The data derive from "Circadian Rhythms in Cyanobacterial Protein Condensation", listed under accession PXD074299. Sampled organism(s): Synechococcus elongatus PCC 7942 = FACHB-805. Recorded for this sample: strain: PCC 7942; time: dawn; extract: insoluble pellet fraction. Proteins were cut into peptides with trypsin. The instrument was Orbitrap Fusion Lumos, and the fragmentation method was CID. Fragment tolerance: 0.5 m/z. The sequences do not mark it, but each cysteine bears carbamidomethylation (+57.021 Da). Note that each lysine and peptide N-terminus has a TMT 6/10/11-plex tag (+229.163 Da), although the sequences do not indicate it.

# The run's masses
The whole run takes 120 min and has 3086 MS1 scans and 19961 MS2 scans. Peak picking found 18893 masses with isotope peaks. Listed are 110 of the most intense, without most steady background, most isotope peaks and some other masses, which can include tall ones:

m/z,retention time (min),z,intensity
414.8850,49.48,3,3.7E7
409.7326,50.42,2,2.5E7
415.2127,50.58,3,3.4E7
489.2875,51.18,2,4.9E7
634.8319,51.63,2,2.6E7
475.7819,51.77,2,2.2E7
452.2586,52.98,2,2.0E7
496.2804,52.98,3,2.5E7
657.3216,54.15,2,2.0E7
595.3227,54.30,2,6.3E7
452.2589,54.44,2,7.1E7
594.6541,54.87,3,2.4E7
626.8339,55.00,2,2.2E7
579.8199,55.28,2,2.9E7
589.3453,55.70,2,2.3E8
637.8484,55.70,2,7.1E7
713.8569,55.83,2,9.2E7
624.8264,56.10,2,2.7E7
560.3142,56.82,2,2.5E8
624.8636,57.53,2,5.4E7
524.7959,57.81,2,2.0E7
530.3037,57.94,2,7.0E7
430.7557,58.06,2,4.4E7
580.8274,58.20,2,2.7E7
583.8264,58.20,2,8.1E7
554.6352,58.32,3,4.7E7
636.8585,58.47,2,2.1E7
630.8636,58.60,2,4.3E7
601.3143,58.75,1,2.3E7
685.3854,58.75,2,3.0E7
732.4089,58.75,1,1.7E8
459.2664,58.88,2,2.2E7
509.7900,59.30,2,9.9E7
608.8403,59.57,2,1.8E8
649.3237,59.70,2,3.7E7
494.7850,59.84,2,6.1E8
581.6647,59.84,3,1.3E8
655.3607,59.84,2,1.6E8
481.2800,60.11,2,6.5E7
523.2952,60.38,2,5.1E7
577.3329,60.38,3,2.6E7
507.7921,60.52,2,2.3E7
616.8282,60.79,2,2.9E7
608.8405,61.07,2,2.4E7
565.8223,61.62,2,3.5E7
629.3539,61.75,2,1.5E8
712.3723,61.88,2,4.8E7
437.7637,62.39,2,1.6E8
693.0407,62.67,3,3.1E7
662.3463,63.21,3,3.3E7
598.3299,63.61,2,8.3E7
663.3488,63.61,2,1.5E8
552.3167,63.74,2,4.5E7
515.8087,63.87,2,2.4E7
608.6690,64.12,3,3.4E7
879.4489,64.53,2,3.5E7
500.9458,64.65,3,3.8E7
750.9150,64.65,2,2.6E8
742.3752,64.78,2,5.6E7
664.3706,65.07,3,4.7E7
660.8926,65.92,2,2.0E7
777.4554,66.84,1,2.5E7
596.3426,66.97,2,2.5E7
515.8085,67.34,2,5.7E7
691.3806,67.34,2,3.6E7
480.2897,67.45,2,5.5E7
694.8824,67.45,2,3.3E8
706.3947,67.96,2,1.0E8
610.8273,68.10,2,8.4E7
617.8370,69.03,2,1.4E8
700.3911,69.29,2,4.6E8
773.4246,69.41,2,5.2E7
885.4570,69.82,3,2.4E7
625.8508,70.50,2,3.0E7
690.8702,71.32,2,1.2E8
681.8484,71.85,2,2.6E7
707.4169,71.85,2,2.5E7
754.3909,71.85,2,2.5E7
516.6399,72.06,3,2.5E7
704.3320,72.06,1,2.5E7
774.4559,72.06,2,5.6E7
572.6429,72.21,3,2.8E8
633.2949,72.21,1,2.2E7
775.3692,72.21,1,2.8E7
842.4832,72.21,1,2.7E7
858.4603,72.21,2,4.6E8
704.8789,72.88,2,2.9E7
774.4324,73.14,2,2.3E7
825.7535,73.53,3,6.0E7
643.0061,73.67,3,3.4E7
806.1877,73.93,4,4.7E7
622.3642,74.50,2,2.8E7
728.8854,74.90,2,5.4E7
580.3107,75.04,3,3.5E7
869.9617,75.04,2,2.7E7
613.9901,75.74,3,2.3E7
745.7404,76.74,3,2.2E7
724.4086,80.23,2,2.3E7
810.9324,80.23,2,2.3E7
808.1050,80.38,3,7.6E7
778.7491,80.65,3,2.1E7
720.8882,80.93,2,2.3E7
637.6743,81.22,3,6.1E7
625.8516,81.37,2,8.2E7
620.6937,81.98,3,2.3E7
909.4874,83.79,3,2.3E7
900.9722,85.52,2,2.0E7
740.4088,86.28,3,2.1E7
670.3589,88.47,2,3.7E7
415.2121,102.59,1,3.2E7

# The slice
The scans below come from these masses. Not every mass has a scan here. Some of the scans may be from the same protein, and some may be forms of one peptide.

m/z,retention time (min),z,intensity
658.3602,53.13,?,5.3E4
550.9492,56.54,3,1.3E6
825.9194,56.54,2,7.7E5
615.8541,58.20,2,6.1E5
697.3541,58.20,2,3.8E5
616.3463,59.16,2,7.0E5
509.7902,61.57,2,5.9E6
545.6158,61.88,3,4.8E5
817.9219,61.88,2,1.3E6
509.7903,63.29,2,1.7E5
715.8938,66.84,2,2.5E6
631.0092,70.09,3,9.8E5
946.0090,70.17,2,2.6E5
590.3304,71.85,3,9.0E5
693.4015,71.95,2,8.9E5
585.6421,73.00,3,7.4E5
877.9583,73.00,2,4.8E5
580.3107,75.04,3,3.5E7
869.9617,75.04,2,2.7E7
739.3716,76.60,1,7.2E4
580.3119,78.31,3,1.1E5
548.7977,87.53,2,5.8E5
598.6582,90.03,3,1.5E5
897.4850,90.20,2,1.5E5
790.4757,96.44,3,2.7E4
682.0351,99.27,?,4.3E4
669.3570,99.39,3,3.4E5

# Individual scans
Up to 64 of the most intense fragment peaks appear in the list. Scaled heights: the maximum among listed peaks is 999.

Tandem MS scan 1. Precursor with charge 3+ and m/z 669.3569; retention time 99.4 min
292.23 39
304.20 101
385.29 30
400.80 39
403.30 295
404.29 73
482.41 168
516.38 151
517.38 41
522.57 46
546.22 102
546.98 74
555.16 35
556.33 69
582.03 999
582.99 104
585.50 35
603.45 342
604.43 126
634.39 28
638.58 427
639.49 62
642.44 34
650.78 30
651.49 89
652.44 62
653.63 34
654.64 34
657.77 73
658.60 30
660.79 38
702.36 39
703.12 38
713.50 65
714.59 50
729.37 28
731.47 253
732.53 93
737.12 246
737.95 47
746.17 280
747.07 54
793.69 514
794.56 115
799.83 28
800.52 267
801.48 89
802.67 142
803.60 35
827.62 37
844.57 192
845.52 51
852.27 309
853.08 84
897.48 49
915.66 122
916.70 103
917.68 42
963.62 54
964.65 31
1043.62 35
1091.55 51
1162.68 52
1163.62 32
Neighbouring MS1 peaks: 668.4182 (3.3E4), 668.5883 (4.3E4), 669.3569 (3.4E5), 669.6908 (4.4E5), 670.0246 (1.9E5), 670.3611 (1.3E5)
Peaks accounted for: y2 +ER (304.20) | y3 +V (403.30) | y4 +L (516.38) | y5 +S (603.45) | y6 +Q (731.47) | y7 +L (844.57) | y8 +A (915.66) | y9 +Q (1043.62) | y9^2+ (522.57) | b4 (729.37) | b5 +A (800.52) | b6 +Y (963.62) | b6^2+ (482.41) | b7 +Q (1091.55) | b7^2+ (546.22) | b8 +A (1162.68) | b8^2+ (582.03) | b9^2+ +L (638.58) | b11^2+ +QS (746.17) | b12^2+ +L (802.67) | b13^2+ +V (852.27) | y3-18 (385.29) | y5-18 (585.50) | y6-18 (713.50) | b11-18^2+ (737.12) | b12-18^2+ (793.69) | y3 isotope (404.29) | y4 isotope (517.38) | y5 isotope (604.43) | b5 isotope (801.48) | y7 isotope (845.52) | b6 isotope (964.65) | b8 isotope (1163.62)
First choice: PTDWAYQALQSLVER
Reliability: near certain
Next best: -

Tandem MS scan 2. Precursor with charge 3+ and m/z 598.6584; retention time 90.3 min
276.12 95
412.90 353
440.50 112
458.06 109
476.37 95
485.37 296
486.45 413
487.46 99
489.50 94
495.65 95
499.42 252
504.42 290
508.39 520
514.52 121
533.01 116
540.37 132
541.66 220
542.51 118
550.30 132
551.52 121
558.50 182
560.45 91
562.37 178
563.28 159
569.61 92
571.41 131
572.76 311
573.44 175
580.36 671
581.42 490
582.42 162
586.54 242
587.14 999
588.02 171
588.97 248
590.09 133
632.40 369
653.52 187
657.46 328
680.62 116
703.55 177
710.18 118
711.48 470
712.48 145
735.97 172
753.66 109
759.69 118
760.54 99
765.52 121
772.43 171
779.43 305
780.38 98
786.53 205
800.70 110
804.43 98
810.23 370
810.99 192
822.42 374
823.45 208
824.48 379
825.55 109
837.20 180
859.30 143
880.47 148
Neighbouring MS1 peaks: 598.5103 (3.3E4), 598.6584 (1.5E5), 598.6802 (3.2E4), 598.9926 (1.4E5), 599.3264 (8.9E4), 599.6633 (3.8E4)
Peaks accounted for: y4 (504.42) | y5 +Q (632.40) | y6 +F (779.43) | y7 +T (880.47) | y9^2+ +EQ (569.61) | b3 +LQS (558.50) | b4 +V (657.46) | b5 +E (786.53) | b6^2+ +Q (458.06) | b7^2+ +T (508.39) | b10^2+ +FQD (703.55) | b3-18 (540.37) | y6 isotope (780.38)
First choice: LQSVEQTFQDLTR
Reliability: near certain
Next best: -

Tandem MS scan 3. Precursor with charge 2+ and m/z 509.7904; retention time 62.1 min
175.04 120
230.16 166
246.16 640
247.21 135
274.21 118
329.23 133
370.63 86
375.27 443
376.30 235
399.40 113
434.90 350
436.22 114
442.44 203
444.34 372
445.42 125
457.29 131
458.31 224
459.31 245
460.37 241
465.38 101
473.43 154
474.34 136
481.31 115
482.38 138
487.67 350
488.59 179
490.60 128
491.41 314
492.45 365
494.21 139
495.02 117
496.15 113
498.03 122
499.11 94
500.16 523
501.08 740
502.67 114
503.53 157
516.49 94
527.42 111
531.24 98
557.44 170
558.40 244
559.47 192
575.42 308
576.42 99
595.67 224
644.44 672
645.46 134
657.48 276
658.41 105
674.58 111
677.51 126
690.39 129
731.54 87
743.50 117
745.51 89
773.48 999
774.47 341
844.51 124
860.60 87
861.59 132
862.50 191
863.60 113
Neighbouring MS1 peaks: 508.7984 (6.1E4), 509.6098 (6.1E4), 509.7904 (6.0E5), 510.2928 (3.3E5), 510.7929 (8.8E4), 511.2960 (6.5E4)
Peaks accounted for: y1 +R (175.04) | y2 +A (246.16) | y3 +E (375.27) | y5 +SL (575.42) | y6 +D (690.39) | b1 +V (329.23) | b2 +D (444.34) | b3 +S (531.24) | b4 +L (644.44) | b5 +E (773.48) | b6 +A (844.51) | y5-17 (558.40) | parent-18^2+ (501.08) | b2 isotope (445.42) | y5 isotope (576.42) | b4 isotope (645.46) | b5 isotope (774.47)
First choice: VDSLEAR
Reliability: near certain
Next best: -

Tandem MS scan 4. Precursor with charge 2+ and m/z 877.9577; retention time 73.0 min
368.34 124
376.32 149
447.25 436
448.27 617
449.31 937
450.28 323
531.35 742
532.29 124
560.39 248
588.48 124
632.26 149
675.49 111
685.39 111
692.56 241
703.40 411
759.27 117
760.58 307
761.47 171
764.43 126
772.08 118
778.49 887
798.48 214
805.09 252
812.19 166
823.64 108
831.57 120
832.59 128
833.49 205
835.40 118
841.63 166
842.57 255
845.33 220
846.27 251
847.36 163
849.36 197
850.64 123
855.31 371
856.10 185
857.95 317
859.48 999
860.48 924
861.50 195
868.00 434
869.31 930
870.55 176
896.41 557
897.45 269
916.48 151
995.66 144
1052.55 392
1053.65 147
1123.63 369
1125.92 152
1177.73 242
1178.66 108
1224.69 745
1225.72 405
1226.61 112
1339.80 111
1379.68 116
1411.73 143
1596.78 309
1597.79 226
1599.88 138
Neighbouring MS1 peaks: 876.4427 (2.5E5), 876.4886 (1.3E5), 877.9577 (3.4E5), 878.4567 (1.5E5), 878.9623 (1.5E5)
Peaks accounted for: y1 +K (376.32) | y3 +NW(ox) (692.56) | y5 +GF (896.41) | y6 +V (995.66) | y7 +G (1052.55) | y8 +A (1123.63) | y9 +T (1224.69) | y10 +D (1339.80) | b3 +DAD (531.35) | b4 +T (632.26) | b5 +A (703.40) | b7 +GV (859.48) | b8 +G (916.48) | b10 +FN (1177.73) | b11 +W(ox) (1379.68) | y2-18 (560.39) | b5-18 (685.39) | y3-17 or a5 (675.49) | parent-18^2+ (869.31) | b3 isotope (532.29) | y5 isotope (897.45) | y7 isotope (1053.65) | b10 isotope (1178.66) | y9 isotope (1225.72)
First choice: DADTAGVGFNW(ox)K
Reliability: very likely
Next best: -

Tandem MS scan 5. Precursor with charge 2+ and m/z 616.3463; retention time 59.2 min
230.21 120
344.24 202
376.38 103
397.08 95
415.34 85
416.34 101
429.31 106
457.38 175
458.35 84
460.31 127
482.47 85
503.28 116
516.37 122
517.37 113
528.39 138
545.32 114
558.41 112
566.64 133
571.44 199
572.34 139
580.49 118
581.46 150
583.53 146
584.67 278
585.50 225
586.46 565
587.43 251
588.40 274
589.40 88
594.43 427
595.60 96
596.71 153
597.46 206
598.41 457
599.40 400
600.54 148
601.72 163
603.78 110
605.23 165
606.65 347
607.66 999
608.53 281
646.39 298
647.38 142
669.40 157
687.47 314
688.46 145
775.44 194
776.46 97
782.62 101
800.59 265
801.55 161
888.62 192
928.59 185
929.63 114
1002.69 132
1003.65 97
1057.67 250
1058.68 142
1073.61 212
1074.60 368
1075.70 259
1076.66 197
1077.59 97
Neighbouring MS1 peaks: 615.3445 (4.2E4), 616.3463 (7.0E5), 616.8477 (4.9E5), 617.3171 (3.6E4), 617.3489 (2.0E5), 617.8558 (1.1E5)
Peaks accounted for: y4 (545.32) | y5 +T (646.39) | y6 +E (775.44) | y7 +I (888.62) | b1 +N (344.24) | b2 +I (457.38) | b3 +E (586.46) | b4 +T (687.47) | b5 +I (800.59) | b6 +Q (928.59) | b7 +Q(deam) (1057.67) | y4-17 (528.39) | b4-18 (669.40) | b5-18 (782.62) | a2 (429.31) | a3 (558.41) | parent-18^2+ (607.66) | b3 isotope (587.43) | y5 isotope (647.38) | b4 isotope (688.46) | y6 isotope (776.46) | b5 isotope (801.55) | b6 isotope (929.63) | b7 isotope (1058.68)
First choice: NIETIQQ(deam)R
Reliability: likely
Next best: NIETIQ(deam)QR - long shot

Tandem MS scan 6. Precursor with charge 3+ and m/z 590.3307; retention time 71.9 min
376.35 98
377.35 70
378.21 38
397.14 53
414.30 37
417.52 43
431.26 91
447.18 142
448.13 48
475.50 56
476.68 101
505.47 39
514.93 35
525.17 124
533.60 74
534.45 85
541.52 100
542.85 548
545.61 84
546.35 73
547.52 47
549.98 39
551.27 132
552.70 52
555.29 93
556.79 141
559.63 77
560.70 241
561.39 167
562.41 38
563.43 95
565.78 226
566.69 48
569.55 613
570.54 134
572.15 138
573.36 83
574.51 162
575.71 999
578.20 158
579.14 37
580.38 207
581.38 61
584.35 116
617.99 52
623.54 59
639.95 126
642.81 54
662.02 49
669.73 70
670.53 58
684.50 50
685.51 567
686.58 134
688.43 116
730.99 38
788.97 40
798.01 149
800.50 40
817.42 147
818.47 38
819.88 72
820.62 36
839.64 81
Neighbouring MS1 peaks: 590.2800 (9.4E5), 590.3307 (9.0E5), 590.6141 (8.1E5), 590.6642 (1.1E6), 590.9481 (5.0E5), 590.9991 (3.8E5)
Peaks accounted for: y3 +QQR (431.26) | y5 +QE (688.43) | y6 +E (817.42) | y9^2+ +PGL (542.85) | b5 (685.51) | b7 +PG (839.64) | b9^2+ +LE (541.52) | b13^2+ (798.01) | y3-17 (414.30) | b5 isotope (686.58) | y6 isotope (818.47)
First choice: LTGALPGLEQEQQR
Reliability: near certain
Next best: -

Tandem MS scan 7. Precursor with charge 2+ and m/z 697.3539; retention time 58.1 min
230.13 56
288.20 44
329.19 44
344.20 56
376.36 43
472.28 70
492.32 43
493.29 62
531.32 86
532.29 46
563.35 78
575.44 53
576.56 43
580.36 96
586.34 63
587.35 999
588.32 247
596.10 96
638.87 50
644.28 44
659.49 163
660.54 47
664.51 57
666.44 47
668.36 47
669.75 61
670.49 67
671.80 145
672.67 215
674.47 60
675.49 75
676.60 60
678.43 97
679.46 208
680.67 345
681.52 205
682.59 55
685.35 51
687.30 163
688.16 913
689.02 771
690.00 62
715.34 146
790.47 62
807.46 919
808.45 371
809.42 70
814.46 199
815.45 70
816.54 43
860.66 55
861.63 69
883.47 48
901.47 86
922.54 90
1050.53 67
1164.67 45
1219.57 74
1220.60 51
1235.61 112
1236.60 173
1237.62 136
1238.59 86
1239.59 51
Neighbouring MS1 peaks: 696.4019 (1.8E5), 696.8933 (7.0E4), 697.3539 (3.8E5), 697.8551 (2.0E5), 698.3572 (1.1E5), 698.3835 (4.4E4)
Peaks accounted for: y4 (493.29) | y5 +S (580.36) | y6 +V (679.46) | y8 +GA (807.46) | y9 +D (922.54) | y10 +Q (1050.53) | b1 +N (344.20) | b2 +Q (472.28) | b3 +D (587.35) | b4 +G (644.28) | b5 +A (715.34) | b6 +V (814.46) | b7 +S (901.47) | b10 +FGN (1219.57) | y3-17 (329.19) | y5-17 (563.35) | y8-17 (790.47) | b7-18 (883.47) | parent-18^2+ (688.16) | b3 isotope (588.32) | y8 isotope (808.45) | b6 isotope (815.45) | b10 isotope (1220.60)
First choice: NQDGAVSFGNR
Reliability: near certain
Next best: -

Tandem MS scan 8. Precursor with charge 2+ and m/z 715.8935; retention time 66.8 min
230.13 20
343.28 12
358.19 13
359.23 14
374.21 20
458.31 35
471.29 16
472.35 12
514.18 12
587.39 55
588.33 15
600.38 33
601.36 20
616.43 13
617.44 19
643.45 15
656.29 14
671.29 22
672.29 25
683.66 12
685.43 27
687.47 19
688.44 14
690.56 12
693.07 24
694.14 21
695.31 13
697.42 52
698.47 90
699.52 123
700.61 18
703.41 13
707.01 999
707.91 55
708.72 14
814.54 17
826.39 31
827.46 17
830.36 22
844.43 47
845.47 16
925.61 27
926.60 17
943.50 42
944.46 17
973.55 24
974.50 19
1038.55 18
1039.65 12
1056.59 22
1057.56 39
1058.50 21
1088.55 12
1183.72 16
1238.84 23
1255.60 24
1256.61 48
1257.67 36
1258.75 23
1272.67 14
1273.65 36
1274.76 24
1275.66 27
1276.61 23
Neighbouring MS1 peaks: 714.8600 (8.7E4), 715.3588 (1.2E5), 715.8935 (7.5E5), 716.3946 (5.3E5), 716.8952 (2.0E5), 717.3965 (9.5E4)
Peaks accounted for: y9 (973.55) | b2 +LD (458.31) | b4 +NL (685.43) | b10 (1256.61) | y6-17 (600.38) | b10-18 (1238.84) | parent-18^2+ (707.01) | y9 isotope (974.50) | b10 isotope (1257.67)
First choice: LDNLENVSAAR
Reliability: very likely
Next best: -

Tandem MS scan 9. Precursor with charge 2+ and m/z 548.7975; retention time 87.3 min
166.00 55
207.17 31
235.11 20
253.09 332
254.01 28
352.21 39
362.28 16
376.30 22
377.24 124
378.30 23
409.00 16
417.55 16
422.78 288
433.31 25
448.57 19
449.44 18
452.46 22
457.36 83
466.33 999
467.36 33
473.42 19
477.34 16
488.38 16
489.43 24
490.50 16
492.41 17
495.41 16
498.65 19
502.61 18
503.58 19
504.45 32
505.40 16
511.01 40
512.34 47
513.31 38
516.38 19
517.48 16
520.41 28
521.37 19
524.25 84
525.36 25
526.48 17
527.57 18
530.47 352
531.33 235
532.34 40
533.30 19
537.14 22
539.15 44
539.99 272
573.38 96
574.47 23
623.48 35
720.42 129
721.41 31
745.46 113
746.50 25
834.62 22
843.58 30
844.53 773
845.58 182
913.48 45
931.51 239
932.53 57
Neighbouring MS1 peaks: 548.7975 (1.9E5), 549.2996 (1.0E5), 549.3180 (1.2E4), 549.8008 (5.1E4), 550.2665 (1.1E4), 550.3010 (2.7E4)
Peaks accounted for: y1 +F (166.00) | y2 +S (253.09) | y3 +V (352.21) | y5 +GD (524.25) | y7 +PV (720.42) | b1 +F (377.24) | b3 +PV (573.38) | b5 +GD (745.46) | b6 +V (844.53) | b7 +S (931.51) | b7-18 (913.48) | parent-18^2+ (539.99) | b1 isotope (378.30) | y5 isotope (525.36) | b3 isotope (574.47) | y7 isotope (721.41) | b5 isotope (746.50) | b6 isotope (845.58) | b7 isotope (932.53)
First choice: FPVGDVSF
Reliability: near certain
Next best: -

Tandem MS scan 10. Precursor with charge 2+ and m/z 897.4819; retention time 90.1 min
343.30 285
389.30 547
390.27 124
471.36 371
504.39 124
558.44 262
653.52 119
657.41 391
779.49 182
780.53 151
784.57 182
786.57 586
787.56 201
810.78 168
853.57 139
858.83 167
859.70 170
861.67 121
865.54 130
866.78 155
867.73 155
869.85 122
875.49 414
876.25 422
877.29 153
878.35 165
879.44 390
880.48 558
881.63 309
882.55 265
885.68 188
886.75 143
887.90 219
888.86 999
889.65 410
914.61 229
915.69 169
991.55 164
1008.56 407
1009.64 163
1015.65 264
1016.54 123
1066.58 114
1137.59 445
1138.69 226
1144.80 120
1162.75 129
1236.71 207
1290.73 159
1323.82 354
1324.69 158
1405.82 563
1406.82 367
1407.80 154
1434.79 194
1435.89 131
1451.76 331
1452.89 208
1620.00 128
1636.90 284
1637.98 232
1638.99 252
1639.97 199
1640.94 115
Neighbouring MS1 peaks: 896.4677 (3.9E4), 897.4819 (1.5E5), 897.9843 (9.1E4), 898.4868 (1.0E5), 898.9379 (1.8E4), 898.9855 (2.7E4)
Same neutral mass as scan 2, in a different charge state and at about the same time. The peaks in common include scan 2's b3, b4, b5, y4, y6 and y7.
Peaks accounted for: y3 +LTR (389.30) | y4 +D (504.39) | y6 +FQ (779.49) | y7 +T (880.48) | y8 +Q (1008.56) | y9 +E (1137.59) | y10 +V (1236.71) | y11 +S (1323.82) | y12 +Q (1451.76) | b1 +L (343.30) | b2 +Q (471.36) | b3 +S (558.44) | b4 +V (657.41) | b5 +E (786.57) | b6 +Q (914.61) | b7 +T (1015.65) | b8 +F (1162.75) | b9 +Q (1290.73) | b10 +D (1405.82) | b12 +LT (1620.00) | y8-17 (991.55) | y11-18^2+ (653.52) | parent-18^2+ (888.86) | b5 isotope (787.56) | y7 isotope (881.63) | b6 isotope (915.69) | y8 isotope (1009.64) | b7 isotope (1016.54) | y9 isotope (1138.69) | y11 isotope (1324.69) | b10 isotope (1406.82) | y12 isotope (1452.89)
First choice: LQSVEQTFQDLTR
Reliability: near certain
Next best: -

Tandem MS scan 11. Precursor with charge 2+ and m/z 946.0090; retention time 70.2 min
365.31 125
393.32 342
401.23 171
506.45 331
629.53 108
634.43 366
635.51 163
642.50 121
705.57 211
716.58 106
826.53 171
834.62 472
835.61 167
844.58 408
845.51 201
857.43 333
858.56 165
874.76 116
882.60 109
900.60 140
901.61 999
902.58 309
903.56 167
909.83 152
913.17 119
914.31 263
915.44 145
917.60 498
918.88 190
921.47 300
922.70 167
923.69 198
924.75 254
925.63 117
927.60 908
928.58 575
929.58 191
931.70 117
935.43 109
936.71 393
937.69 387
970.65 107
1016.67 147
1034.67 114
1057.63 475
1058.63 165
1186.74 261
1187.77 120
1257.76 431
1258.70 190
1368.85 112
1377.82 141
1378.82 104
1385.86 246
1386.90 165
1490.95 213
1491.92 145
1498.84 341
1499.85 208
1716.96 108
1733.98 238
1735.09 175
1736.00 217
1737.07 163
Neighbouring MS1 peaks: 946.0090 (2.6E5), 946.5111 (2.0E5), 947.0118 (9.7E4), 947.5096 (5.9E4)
Peaks accounted for: y3 +PER (401.23) | y5 +QL (642.50) | y7 +SQ (857.43) | y8 +I (970.65) | y9 +S (1057.63) | y10 +E (1186.74) | y11 +A (1257.76) | y11^2+ (629.53) | y12 +Q (1385.86) | y13 +L (1498.84) | b1 +Y (393.32) | b2 +L (506.45) | b3 +Q (634.43) | b4 +A (705.57) | b5 +E (834.62) | b6 +S (921.47) | b7 +I (1034.67) | b10 +SQQ (1377.82) | b11 +L (1490.95) | b13 +PE (1716.96) | y12-17 (1368.85) | b7-18 (1016.67) | a1 (365.31) | parent-18^2+ (936.71) | b3 isotope (635.51) | b5 isotope (835.61) | y7 isotope (858.56) | y9 isotope (1058.63) | y10 isotope (1187.77) | y11 isotope (1258.70) | b10 isotope (1378.82) | y12 isotope (1386.90) | b11 isotope (1491.92) | y13 isotope (1499.85)
First choice: YLQAESISQQLPER
Reliability: near certain
Next best: -

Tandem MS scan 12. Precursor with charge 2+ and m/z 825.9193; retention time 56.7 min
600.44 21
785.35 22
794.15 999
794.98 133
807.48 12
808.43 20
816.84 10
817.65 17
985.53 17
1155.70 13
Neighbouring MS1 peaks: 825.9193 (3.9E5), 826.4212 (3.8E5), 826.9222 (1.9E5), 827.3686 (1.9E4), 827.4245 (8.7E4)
Peaks accounted for: b3 +LQE (600.44) | b6 +QQE (985.53) | b8 +AV (1155.70)
First choice: LQEQQEAVSSM(ox)R
Reliability: very likely
Next best: -

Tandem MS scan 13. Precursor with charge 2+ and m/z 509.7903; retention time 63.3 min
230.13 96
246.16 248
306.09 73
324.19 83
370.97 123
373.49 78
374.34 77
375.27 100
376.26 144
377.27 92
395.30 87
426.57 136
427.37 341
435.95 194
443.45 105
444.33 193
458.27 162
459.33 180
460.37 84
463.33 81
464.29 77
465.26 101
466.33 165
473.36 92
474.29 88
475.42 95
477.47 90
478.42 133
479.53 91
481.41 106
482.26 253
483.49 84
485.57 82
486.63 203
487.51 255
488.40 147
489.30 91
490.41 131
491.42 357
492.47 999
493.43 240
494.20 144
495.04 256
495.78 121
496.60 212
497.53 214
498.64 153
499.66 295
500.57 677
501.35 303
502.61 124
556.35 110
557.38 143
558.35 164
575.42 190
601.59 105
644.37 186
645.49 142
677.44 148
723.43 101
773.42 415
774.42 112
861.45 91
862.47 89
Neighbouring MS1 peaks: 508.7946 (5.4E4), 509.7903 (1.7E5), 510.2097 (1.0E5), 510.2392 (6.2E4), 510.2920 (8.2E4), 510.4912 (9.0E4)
Same precursor as scan 3. Recurring here: that scan's b2, b4, b5, y2, y3 and y5.
Peaks accounted for: y2 +AR (246.16) | y3 +E (375.27) | y5 +SL (575.42) | b2 +VD (444.33) | b4 +SL (644.37) | b5 +E (773.42) | parent-18^2+ (500.57) | b5 isotope (774.42)
First choice: VDSLEAR
Reliability: very likely
Next best: -

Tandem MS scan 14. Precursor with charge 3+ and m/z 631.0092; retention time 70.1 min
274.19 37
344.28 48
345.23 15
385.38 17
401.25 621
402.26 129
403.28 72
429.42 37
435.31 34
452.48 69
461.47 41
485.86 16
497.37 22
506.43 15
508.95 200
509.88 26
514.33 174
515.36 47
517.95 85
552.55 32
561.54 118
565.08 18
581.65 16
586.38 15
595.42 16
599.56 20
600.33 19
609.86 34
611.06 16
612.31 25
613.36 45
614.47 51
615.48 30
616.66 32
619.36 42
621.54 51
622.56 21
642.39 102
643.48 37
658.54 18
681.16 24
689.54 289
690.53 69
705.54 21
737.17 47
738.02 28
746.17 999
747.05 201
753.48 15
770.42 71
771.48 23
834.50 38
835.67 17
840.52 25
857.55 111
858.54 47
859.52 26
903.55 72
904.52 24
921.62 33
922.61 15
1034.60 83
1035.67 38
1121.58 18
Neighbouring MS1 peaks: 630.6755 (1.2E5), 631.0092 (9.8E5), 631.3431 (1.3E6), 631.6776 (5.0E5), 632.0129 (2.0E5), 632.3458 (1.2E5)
Same neutral mass as scan 11, in a different charge state and at about the same time. The peaks in common include scan 11's b4, b5, b6, b7, y3, y5 and y7.
Peaks accounted for: y3 +PER (401.25) | y4 +L (514.33) | y5 +Q (642.39) | y6 +Q (770.42) | y7 +S (857.55) | y7^2+ (429.42) | b4 (705.54) | b5 +E (834.50) | b6 +S (921.62) | b7 +I (1034.60) | b7^2+ (517.95) | b8^2+ +S (561.54) | b10^2+ +QQ (689.54) | b11^2+ +L (746.17) | y4-17 (497.37) | b6-18 (903.55) | b7-18^2+ (508.95) | y3 isotope (402.26) | y4 isotope (515.36) | y5 isotope (643.48) | y6 isotope (771.48) | b5 isotope (835.67) | y7 isotope (858.54) | b6 isotope (922.61) | b7 isotope (1035.67)
First choice: YLQAESISQQLPER
Reliability: near certain
Next best: -

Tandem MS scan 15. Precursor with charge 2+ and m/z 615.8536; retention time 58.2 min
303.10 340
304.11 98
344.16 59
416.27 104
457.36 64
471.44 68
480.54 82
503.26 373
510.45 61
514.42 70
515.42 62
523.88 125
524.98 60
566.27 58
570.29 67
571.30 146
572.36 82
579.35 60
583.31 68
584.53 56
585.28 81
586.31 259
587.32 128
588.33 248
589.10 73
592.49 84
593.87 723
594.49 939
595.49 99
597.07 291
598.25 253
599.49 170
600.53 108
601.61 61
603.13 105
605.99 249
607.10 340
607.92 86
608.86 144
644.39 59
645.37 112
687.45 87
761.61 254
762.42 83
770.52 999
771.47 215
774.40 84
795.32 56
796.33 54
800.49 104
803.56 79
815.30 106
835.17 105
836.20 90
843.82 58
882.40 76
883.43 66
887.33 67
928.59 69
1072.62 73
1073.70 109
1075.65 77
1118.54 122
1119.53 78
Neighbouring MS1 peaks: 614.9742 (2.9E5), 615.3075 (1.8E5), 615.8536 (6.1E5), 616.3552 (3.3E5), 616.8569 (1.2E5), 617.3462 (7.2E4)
Peaks accounted for: y2 +QR (303.10) | y5 +TIQ (645.37) | y6 +E (774.40) | y7 +I (887.33) | b1 +N (344.16) | b2 +I (457.36) | b3 +E (586.31) | b4 +T (687.45) | b5 +I (800.49) | b6 +Q (928.59) | parent-18^2+ (607.10) | b3 isotope (587.32)
First choice: NIETIQQR
Reliability: very likely
Next best: -

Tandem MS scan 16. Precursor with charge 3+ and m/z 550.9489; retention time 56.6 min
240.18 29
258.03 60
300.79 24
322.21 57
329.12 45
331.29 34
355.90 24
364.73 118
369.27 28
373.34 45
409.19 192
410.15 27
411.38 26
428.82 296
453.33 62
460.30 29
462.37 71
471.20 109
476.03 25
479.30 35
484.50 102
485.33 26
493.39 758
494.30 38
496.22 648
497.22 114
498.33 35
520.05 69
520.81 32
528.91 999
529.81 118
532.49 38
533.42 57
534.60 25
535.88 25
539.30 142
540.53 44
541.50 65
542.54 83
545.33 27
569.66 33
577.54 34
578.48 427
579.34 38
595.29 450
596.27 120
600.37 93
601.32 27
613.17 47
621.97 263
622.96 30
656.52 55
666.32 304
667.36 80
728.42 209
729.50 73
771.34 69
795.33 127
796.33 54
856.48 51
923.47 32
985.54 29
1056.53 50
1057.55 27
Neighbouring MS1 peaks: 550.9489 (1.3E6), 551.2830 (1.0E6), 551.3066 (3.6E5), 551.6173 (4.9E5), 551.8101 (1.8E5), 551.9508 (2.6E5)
Peaks accounted for: y2 +M(ox)R (322.21) | y3 +S (409.19) | y4 +S (496.22) | y5 +V (595.29) | y6 +A (666.32) | y7 +E (795.33) | y8 +Q (923.47) | y8^2+ (462.37) | b2 +LQ (471.20) | b3 +E (600.37) | b4 +Q (728.42) | b4^2+ (364.73) | b5 +Q (856.48) | b5^2+ (428.82) | b6 +E (985.54) | b6^2+ (493.39) | b7 +A (1056.53) | b7^2+ (528.91) | b8^2+ +V (578.48) | b9^2+ +S (621.97) | b6-18^2+ (484.50) | y3 isotope (410.15) | y4 isotope (497.22) | y5 isotope (596.27) | b3 isotope (601.32) | y6 isotope (667.36) | b4 isotope (729.50) | y7 isotope (796.33) | b7 isotope (1057.55)
First choice: LQEQQEAVSSM(ox)R
Reliability: near certain
Next best: -

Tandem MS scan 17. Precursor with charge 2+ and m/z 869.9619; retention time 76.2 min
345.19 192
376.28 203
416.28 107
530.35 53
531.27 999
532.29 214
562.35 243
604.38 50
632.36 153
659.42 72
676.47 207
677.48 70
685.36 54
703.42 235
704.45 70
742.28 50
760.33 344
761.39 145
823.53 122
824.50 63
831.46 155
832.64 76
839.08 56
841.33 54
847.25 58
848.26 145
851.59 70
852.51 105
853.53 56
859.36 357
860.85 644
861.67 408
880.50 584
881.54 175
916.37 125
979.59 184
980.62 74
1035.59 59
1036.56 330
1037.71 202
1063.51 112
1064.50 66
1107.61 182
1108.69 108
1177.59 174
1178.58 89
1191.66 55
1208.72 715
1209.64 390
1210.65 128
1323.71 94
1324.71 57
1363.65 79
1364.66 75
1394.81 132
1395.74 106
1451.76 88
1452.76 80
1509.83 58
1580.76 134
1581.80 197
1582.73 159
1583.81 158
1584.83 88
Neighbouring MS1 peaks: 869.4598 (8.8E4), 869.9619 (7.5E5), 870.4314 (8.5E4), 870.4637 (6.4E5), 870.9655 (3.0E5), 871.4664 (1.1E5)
Compared with scan 4, the neutral mass is about 15.99 Da lighter. The peaks in common include that scan's b3, b4, b5, b7, b8, b10 and y1. Shifted by that mass: scan 4's b11 to 1363.65, y3 to 676.47, y5 to 880.50, y6 to 979.59, y7 to 1036.56.
Peaks accounted for: y1 +K (376.28) | y2 +W (562.35) | y3 +N (676.47) | y4 +F (823.53) | y5 +G (880.50) | y6 +V (979.59) | y7 +G (1036.56) | y8 +A (1107.61) | y9 +T (1208.72) | y10 +D (1323.71) | y11 +A (1394.81) | b1 +D (345.19) | b2 +A (416.28) | b3 +D (531.27) | b4 +T (632.36) | b5 +A (703.42) | b6 +G (760.33) | b7 +V (859.36) | b8 +G (916.37) | b9 +F (1063.51) | b10 +N (1177.59) | b11 +W (1363.65) | y3-17 (659.42) | y9-17 (1191.66) | b5-18 (685.36) | b6-18 (742.28) | b7-18 (841.33) | a4 (604.38) | a7 (831.46) | a9 (1035.59) | parent-18^2+ (860.85) | b3 isotope (532.29) | y3 isotope (677.48) | b5 isotope (704.45) | b6 isotope (761.39) | y4 isotope (824.50) | y5 isotope (881.54) | y6 isotope (980.62) | y7 isotope (1037.71) | b9 isotope (1064.50) | y8 isotope (1108.69) | b10 isotope (1178.58) | y9 isotope (1209.64) | y10 isotope (1324.71) | b11 isotope (1364.66) | y11 isotope (1395.74)
First choice: DADTAGVGFNWK
Reliability: near certain
Next best: -

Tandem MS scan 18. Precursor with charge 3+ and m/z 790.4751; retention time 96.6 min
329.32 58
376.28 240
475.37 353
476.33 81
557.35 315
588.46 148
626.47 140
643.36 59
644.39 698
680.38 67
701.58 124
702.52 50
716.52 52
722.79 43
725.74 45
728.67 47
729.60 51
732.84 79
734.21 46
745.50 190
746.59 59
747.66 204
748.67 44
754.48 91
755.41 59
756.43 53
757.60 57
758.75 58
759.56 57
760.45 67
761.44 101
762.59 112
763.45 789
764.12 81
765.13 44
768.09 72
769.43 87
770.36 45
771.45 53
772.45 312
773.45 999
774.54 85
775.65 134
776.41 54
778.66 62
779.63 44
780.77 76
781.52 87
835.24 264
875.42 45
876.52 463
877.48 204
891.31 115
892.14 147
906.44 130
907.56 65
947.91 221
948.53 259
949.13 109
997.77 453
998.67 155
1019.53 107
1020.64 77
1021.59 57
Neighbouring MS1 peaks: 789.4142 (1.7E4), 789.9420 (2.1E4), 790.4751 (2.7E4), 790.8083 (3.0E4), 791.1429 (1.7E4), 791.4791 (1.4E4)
Peaks accounted for: y1 +K (376.28) | y2 +V (475.37) | y3 +I (588.46) | y4 +L (701.58) | y11^2+ (747.66) | b5 (763.45) | b6 +L (876.52) | b13^2+ (835.24) | b15^2+ +LI (948.53) | b16^2+ +V (997.77) | b5-18 (745.50) | b12-18^2+ (769.43) | y2 isotope (476.33) | y4 isotope (702.52) | b5-18 isotope (746.59) | b6 isotope (877.48)
First choice: DTVFALPPLDEQILIVK
Reliability: very likely
Next best: -

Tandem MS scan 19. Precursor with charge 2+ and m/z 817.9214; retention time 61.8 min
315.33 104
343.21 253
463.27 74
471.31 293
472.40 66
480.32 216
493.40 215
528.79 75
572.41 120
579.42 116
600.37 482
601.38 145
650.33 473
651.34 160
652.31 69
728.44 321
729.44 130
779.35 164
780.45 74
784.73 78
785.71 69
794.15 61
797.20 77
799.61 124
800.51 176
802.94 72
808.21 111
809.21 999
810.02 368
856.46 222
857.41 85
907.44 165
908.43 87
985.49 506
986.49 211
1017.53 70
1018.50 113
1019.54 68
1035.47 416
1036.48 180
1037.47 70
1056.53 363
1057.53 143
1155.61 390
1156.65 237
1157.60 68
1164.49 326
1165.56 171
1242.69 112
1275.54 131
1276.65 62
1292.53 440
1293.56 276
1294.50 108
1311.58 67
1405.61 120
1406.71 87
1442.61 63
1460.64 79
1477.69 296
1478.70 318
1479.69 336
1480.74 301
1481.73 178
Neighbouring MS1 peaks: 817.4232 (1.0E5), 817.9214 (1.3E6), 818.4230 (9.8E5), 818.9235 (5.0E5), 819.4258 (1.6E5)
Against scan 12, this peptide measures about 16.00 Da lighter. The peaks in common include that scan's b3, b6 and b8.
Peaks accounted for: y4 (480.32) | y5 +V (579.42) | y6 +A (650.33) | y7 +E (779.35) | y8 +Q (907.44) | y9 +Q (1035.47) | y10 +E (1164.49) | y11 +Q (1292.53) | b1 +L (343.21) | b2 +Q (471.31) | b3 +E (600.37) | b4 +Q (728.44) | b5 +Q (856.46) | b6 +E (985.49) | b7 +A (1056.53) | b8 +V (1155.61) | b9 +S (1242.69) | b11 +SM (1460.64) | y4-17 (463.27) | y9-18 (1017.53) | y9-17 (1018.50) | y11-17 (1275.54) | b10-18 (1311.58) | b11-18 (1442.61) | a1 (315.33) | a3 (572.41) | parent-18^2+ (809.21) | b2 isotope (472.40) | b3 isotope (601.38) | y6 isotope (651.34) | b4 isotope (729.44) | y7 isotope (780.45) | b5 isotope (857.41) | y8 isotope (908.43) | b6 isotope (986.49) | y9-17 isotope (1019.54) | y9 isotope (1036.48) | b7 isotope (1057.53) | b8 isotope (1156.65) | y10 isotope (1165.56) | y11-17 isotope (1276.65) | y11 isotope (1293.56)
First choice: LQEQQEAVSSMR
Reliability: near certain
Next best: -

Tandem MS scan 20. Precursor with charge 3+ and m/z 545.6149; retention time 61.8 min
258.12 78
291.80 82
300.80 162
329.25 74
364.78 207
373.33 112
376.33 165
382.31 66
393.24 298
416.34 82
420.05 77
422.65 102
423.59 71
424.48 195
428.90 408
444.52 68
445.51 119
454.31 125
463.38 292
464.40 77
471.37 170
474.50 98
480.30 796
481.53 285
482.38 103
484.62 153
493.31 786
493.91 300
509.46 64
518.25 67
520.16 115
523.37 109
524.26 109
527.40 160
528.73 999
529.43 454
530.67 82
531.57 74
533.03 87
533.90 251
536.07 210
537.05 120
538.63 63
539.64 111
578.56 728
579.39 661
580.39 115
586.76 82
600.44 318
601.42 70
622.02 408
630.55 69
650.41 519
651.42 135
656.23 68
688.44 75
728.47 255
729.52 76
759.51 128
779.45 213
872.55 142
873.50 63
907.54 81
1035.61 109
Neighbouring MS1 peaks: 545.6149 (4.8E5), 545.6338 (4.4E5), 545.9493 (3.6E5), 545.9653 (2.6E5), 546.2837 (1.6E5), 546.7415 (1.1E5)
Same neutral mass as scan 19, in a different charge state and at about the same time. The peaks in common include scan 19's b3, b4, y4, y5, y6, y7, y8 and y9.
Peaks accounted for: y3 +SMR (393.24) | y4 +S (480.30) | y5 +V (579.39) | y6 +A (650.41) | y7 +E (779.45) | y8 +Q (907.54) | y9 +Q (1035.61) | y9^2+ (518.25) | b2 +LQ (471.37) | b3 +E (600.44) | b4 +Q (728.47) | b5^2+ +Q (428.90) | b6^2+ +E (493.31) | b7^2+ +A (528.73) | b8^2+ +V (578.56) | b9^2+ +S (622.02) | y9-18^2+ (509.46) | y8^2+ or b2-17 (454.31) | parent-18^3+ (539.64) | y5 isotope (580.39) | b3 isotope (601.42) | y6 isotope (651.42) | b4 isotope (729.52)
First choice: LQEQQEAVSSMR
Reliability: near certain
Next best: -

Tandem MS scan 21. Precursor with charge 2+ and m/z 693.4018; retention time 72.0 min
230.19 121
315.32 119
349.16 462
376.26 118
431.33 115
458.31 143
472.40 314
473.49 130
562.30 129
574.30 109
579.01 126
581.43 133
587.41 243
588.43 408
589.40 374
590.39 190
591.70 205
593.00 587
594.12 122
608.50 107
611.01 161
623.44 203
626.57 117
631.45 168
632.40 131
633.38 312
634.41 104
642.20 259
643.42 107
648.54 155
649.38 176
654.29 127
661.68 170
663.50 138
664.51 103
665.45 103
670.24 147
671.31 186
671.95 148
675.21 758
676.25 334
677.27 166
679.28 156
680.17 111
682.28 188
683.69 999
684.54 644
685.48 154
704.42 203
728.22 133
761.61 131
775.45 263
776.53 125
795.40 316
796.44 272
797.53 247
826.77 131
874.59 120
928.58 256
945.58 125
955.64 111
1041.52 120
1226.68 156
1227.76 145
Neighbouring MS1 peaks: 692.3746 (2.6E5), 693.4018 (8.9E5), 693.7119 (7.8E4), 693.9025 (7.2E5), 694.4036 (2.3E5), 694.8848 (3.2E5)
Peaks accounted for: y3 +QQR (431.33) | y5 +AE (631.45) | y8 +ALI (928.58) | b2 +ID (458.31) | b7 (955.64) | a1 (315.32)
First choice: IDALIAEQQR
Reliability: toss-up
Next best: -

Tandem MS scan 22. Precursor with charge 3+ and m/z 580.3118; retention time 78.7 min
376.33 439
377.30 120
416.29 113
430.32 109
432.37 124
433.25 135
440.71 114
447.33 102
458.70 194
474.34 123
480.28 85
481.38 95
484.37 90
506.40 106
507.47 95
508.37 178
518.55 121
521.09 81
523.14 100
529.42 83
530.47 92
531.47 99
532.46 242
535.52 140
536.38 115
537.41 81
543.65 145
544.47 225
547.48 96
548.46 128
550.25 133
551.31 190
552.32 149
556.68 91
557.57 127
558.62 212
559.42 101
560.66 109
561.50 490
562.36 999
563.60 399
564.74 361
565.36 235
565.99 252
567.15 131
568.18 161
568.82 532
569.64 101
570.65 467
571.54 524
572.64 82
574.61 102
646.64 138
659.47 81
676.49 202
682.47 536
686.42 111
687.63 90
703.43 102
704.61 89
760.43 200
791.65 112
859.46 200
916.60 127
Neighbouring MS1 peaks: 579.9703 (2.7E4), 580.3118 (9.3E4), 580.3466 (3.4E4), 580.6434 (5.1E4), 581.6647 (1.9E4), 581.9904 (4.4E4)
Same neutral mass as scan 17, at another charge, but 3 min later. The peaks in common include scan 17's b2, b5, b6, b7, y1, y2 and y3.
Peaks accounted for: y1 +K (376.33) | y2 +W (562.36) | y3 +N (676.49) | b2 +DA (416.29) | b5 +DTA (703.43) | b6 +G (760.43) | b7 +V (859.46) | b7^2+ (430.32) | b9^2+ +GF (532.46) | b11^2+ +NW (682.47) | y1 isotope (377.30)
First choice: DADTAGVGFNWK
Reliability: near certain
Next best: -

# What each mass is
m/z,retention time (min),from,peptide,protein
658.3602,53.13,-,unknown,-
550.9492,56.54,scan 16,LQEQQEAVSSM(ox)R,prfA
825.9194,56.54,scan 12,LQEQQEAVSSM(ox)R,prfA
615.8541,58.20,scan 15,NIETIQQR,Probable porin (Q31N75)
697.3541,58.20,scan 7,NQDGAVSFGNR,Probable porin (Q31N75)
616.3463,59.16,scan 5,NIETIQQ(deam)R (site uncertain),Probable porin (Q31N75)
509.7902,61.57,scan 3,VDSLEAR,Probable porin (Q31N75)
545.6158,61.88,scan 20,LQEQQEAVSSMR,prfA
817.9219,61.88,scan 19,LQEQQEAVSSMR,prfA
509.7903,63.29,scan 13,VDSLEAR,Probable porin (Q31N75)
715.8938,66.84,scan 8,LDNLENVSAAR,Nuclease SbcCD subunit C (Q31LN0)
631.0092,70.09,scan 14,YLQAESISQQLPER,Nuclease SbcCD subunit C (Q31LN0)
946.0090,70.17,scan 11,YLQAESISQQLPER,Nuclease SbcCD subunit C (Q31LN0)
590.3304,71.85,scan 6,LTGALPGLEQEQQR,Nuclease SbcCD subunit C (Q31LN0)
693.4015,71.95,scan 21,IDALIAEQQR (only a guess),"Type I restriction-modification (Q31PC5), if the peptide is right"
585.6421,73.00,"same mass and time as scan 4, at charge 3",DADTAGVGFNW(ox)K,Probable porin (Q31N75)
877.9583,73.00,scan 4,DADTAGVGFNW(ox)K,Probable porin (Q31N75)
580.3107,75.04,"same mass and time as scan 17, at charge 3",DADTAGVGFNWK,Probable porin (Q31N75)
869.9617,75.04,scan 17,DADTAGVGFNWK,Probable porin (Q31N75)
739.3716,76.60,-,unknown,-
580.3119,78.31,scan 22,DADTAGVGFNWK,Probable porin (Q31N75)
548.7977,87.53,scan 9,FPVGDVSF,Probable porin (Q31N75)
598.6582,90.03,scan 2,LQSVEQTFQDLTR,prfA
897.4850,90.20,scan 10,LQSVEQTFQDLTR,prfA
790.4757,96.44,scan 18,DTVFALPPLDEQILIVK,Type I restriction-modification (Q31PC5)
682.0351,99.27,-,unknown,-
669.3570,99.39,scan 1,PTDWAYQALQSLVER,Probable porin (Q31N75)

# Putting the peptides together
- Scans 1, 3, 4, 5, 7, 9, 13, 15, 17 and 22: 6 peptides of Probable porin (Synpcc7942_1464, Q31N75). These scans cover residues 59-73, 138-144, 179-189, 212-219, 257-264 and 306-317 of its 531 residues.
- Scans 2, 10, 12, 16, 19 and 20: 2 peptides of Peptide chain release factor 1 (prfA, Q31L36). These scans cover residues 10-22 and 287-298 of its 368 residues.
- Scans 6, 8, 11 and 14: 3 peptides of Nuclease SbcCD subunit C (Synpcc7942_2009, Q31LN0). These scans cover residues 107-117, 668-681 and 734-747 of its 922 residues.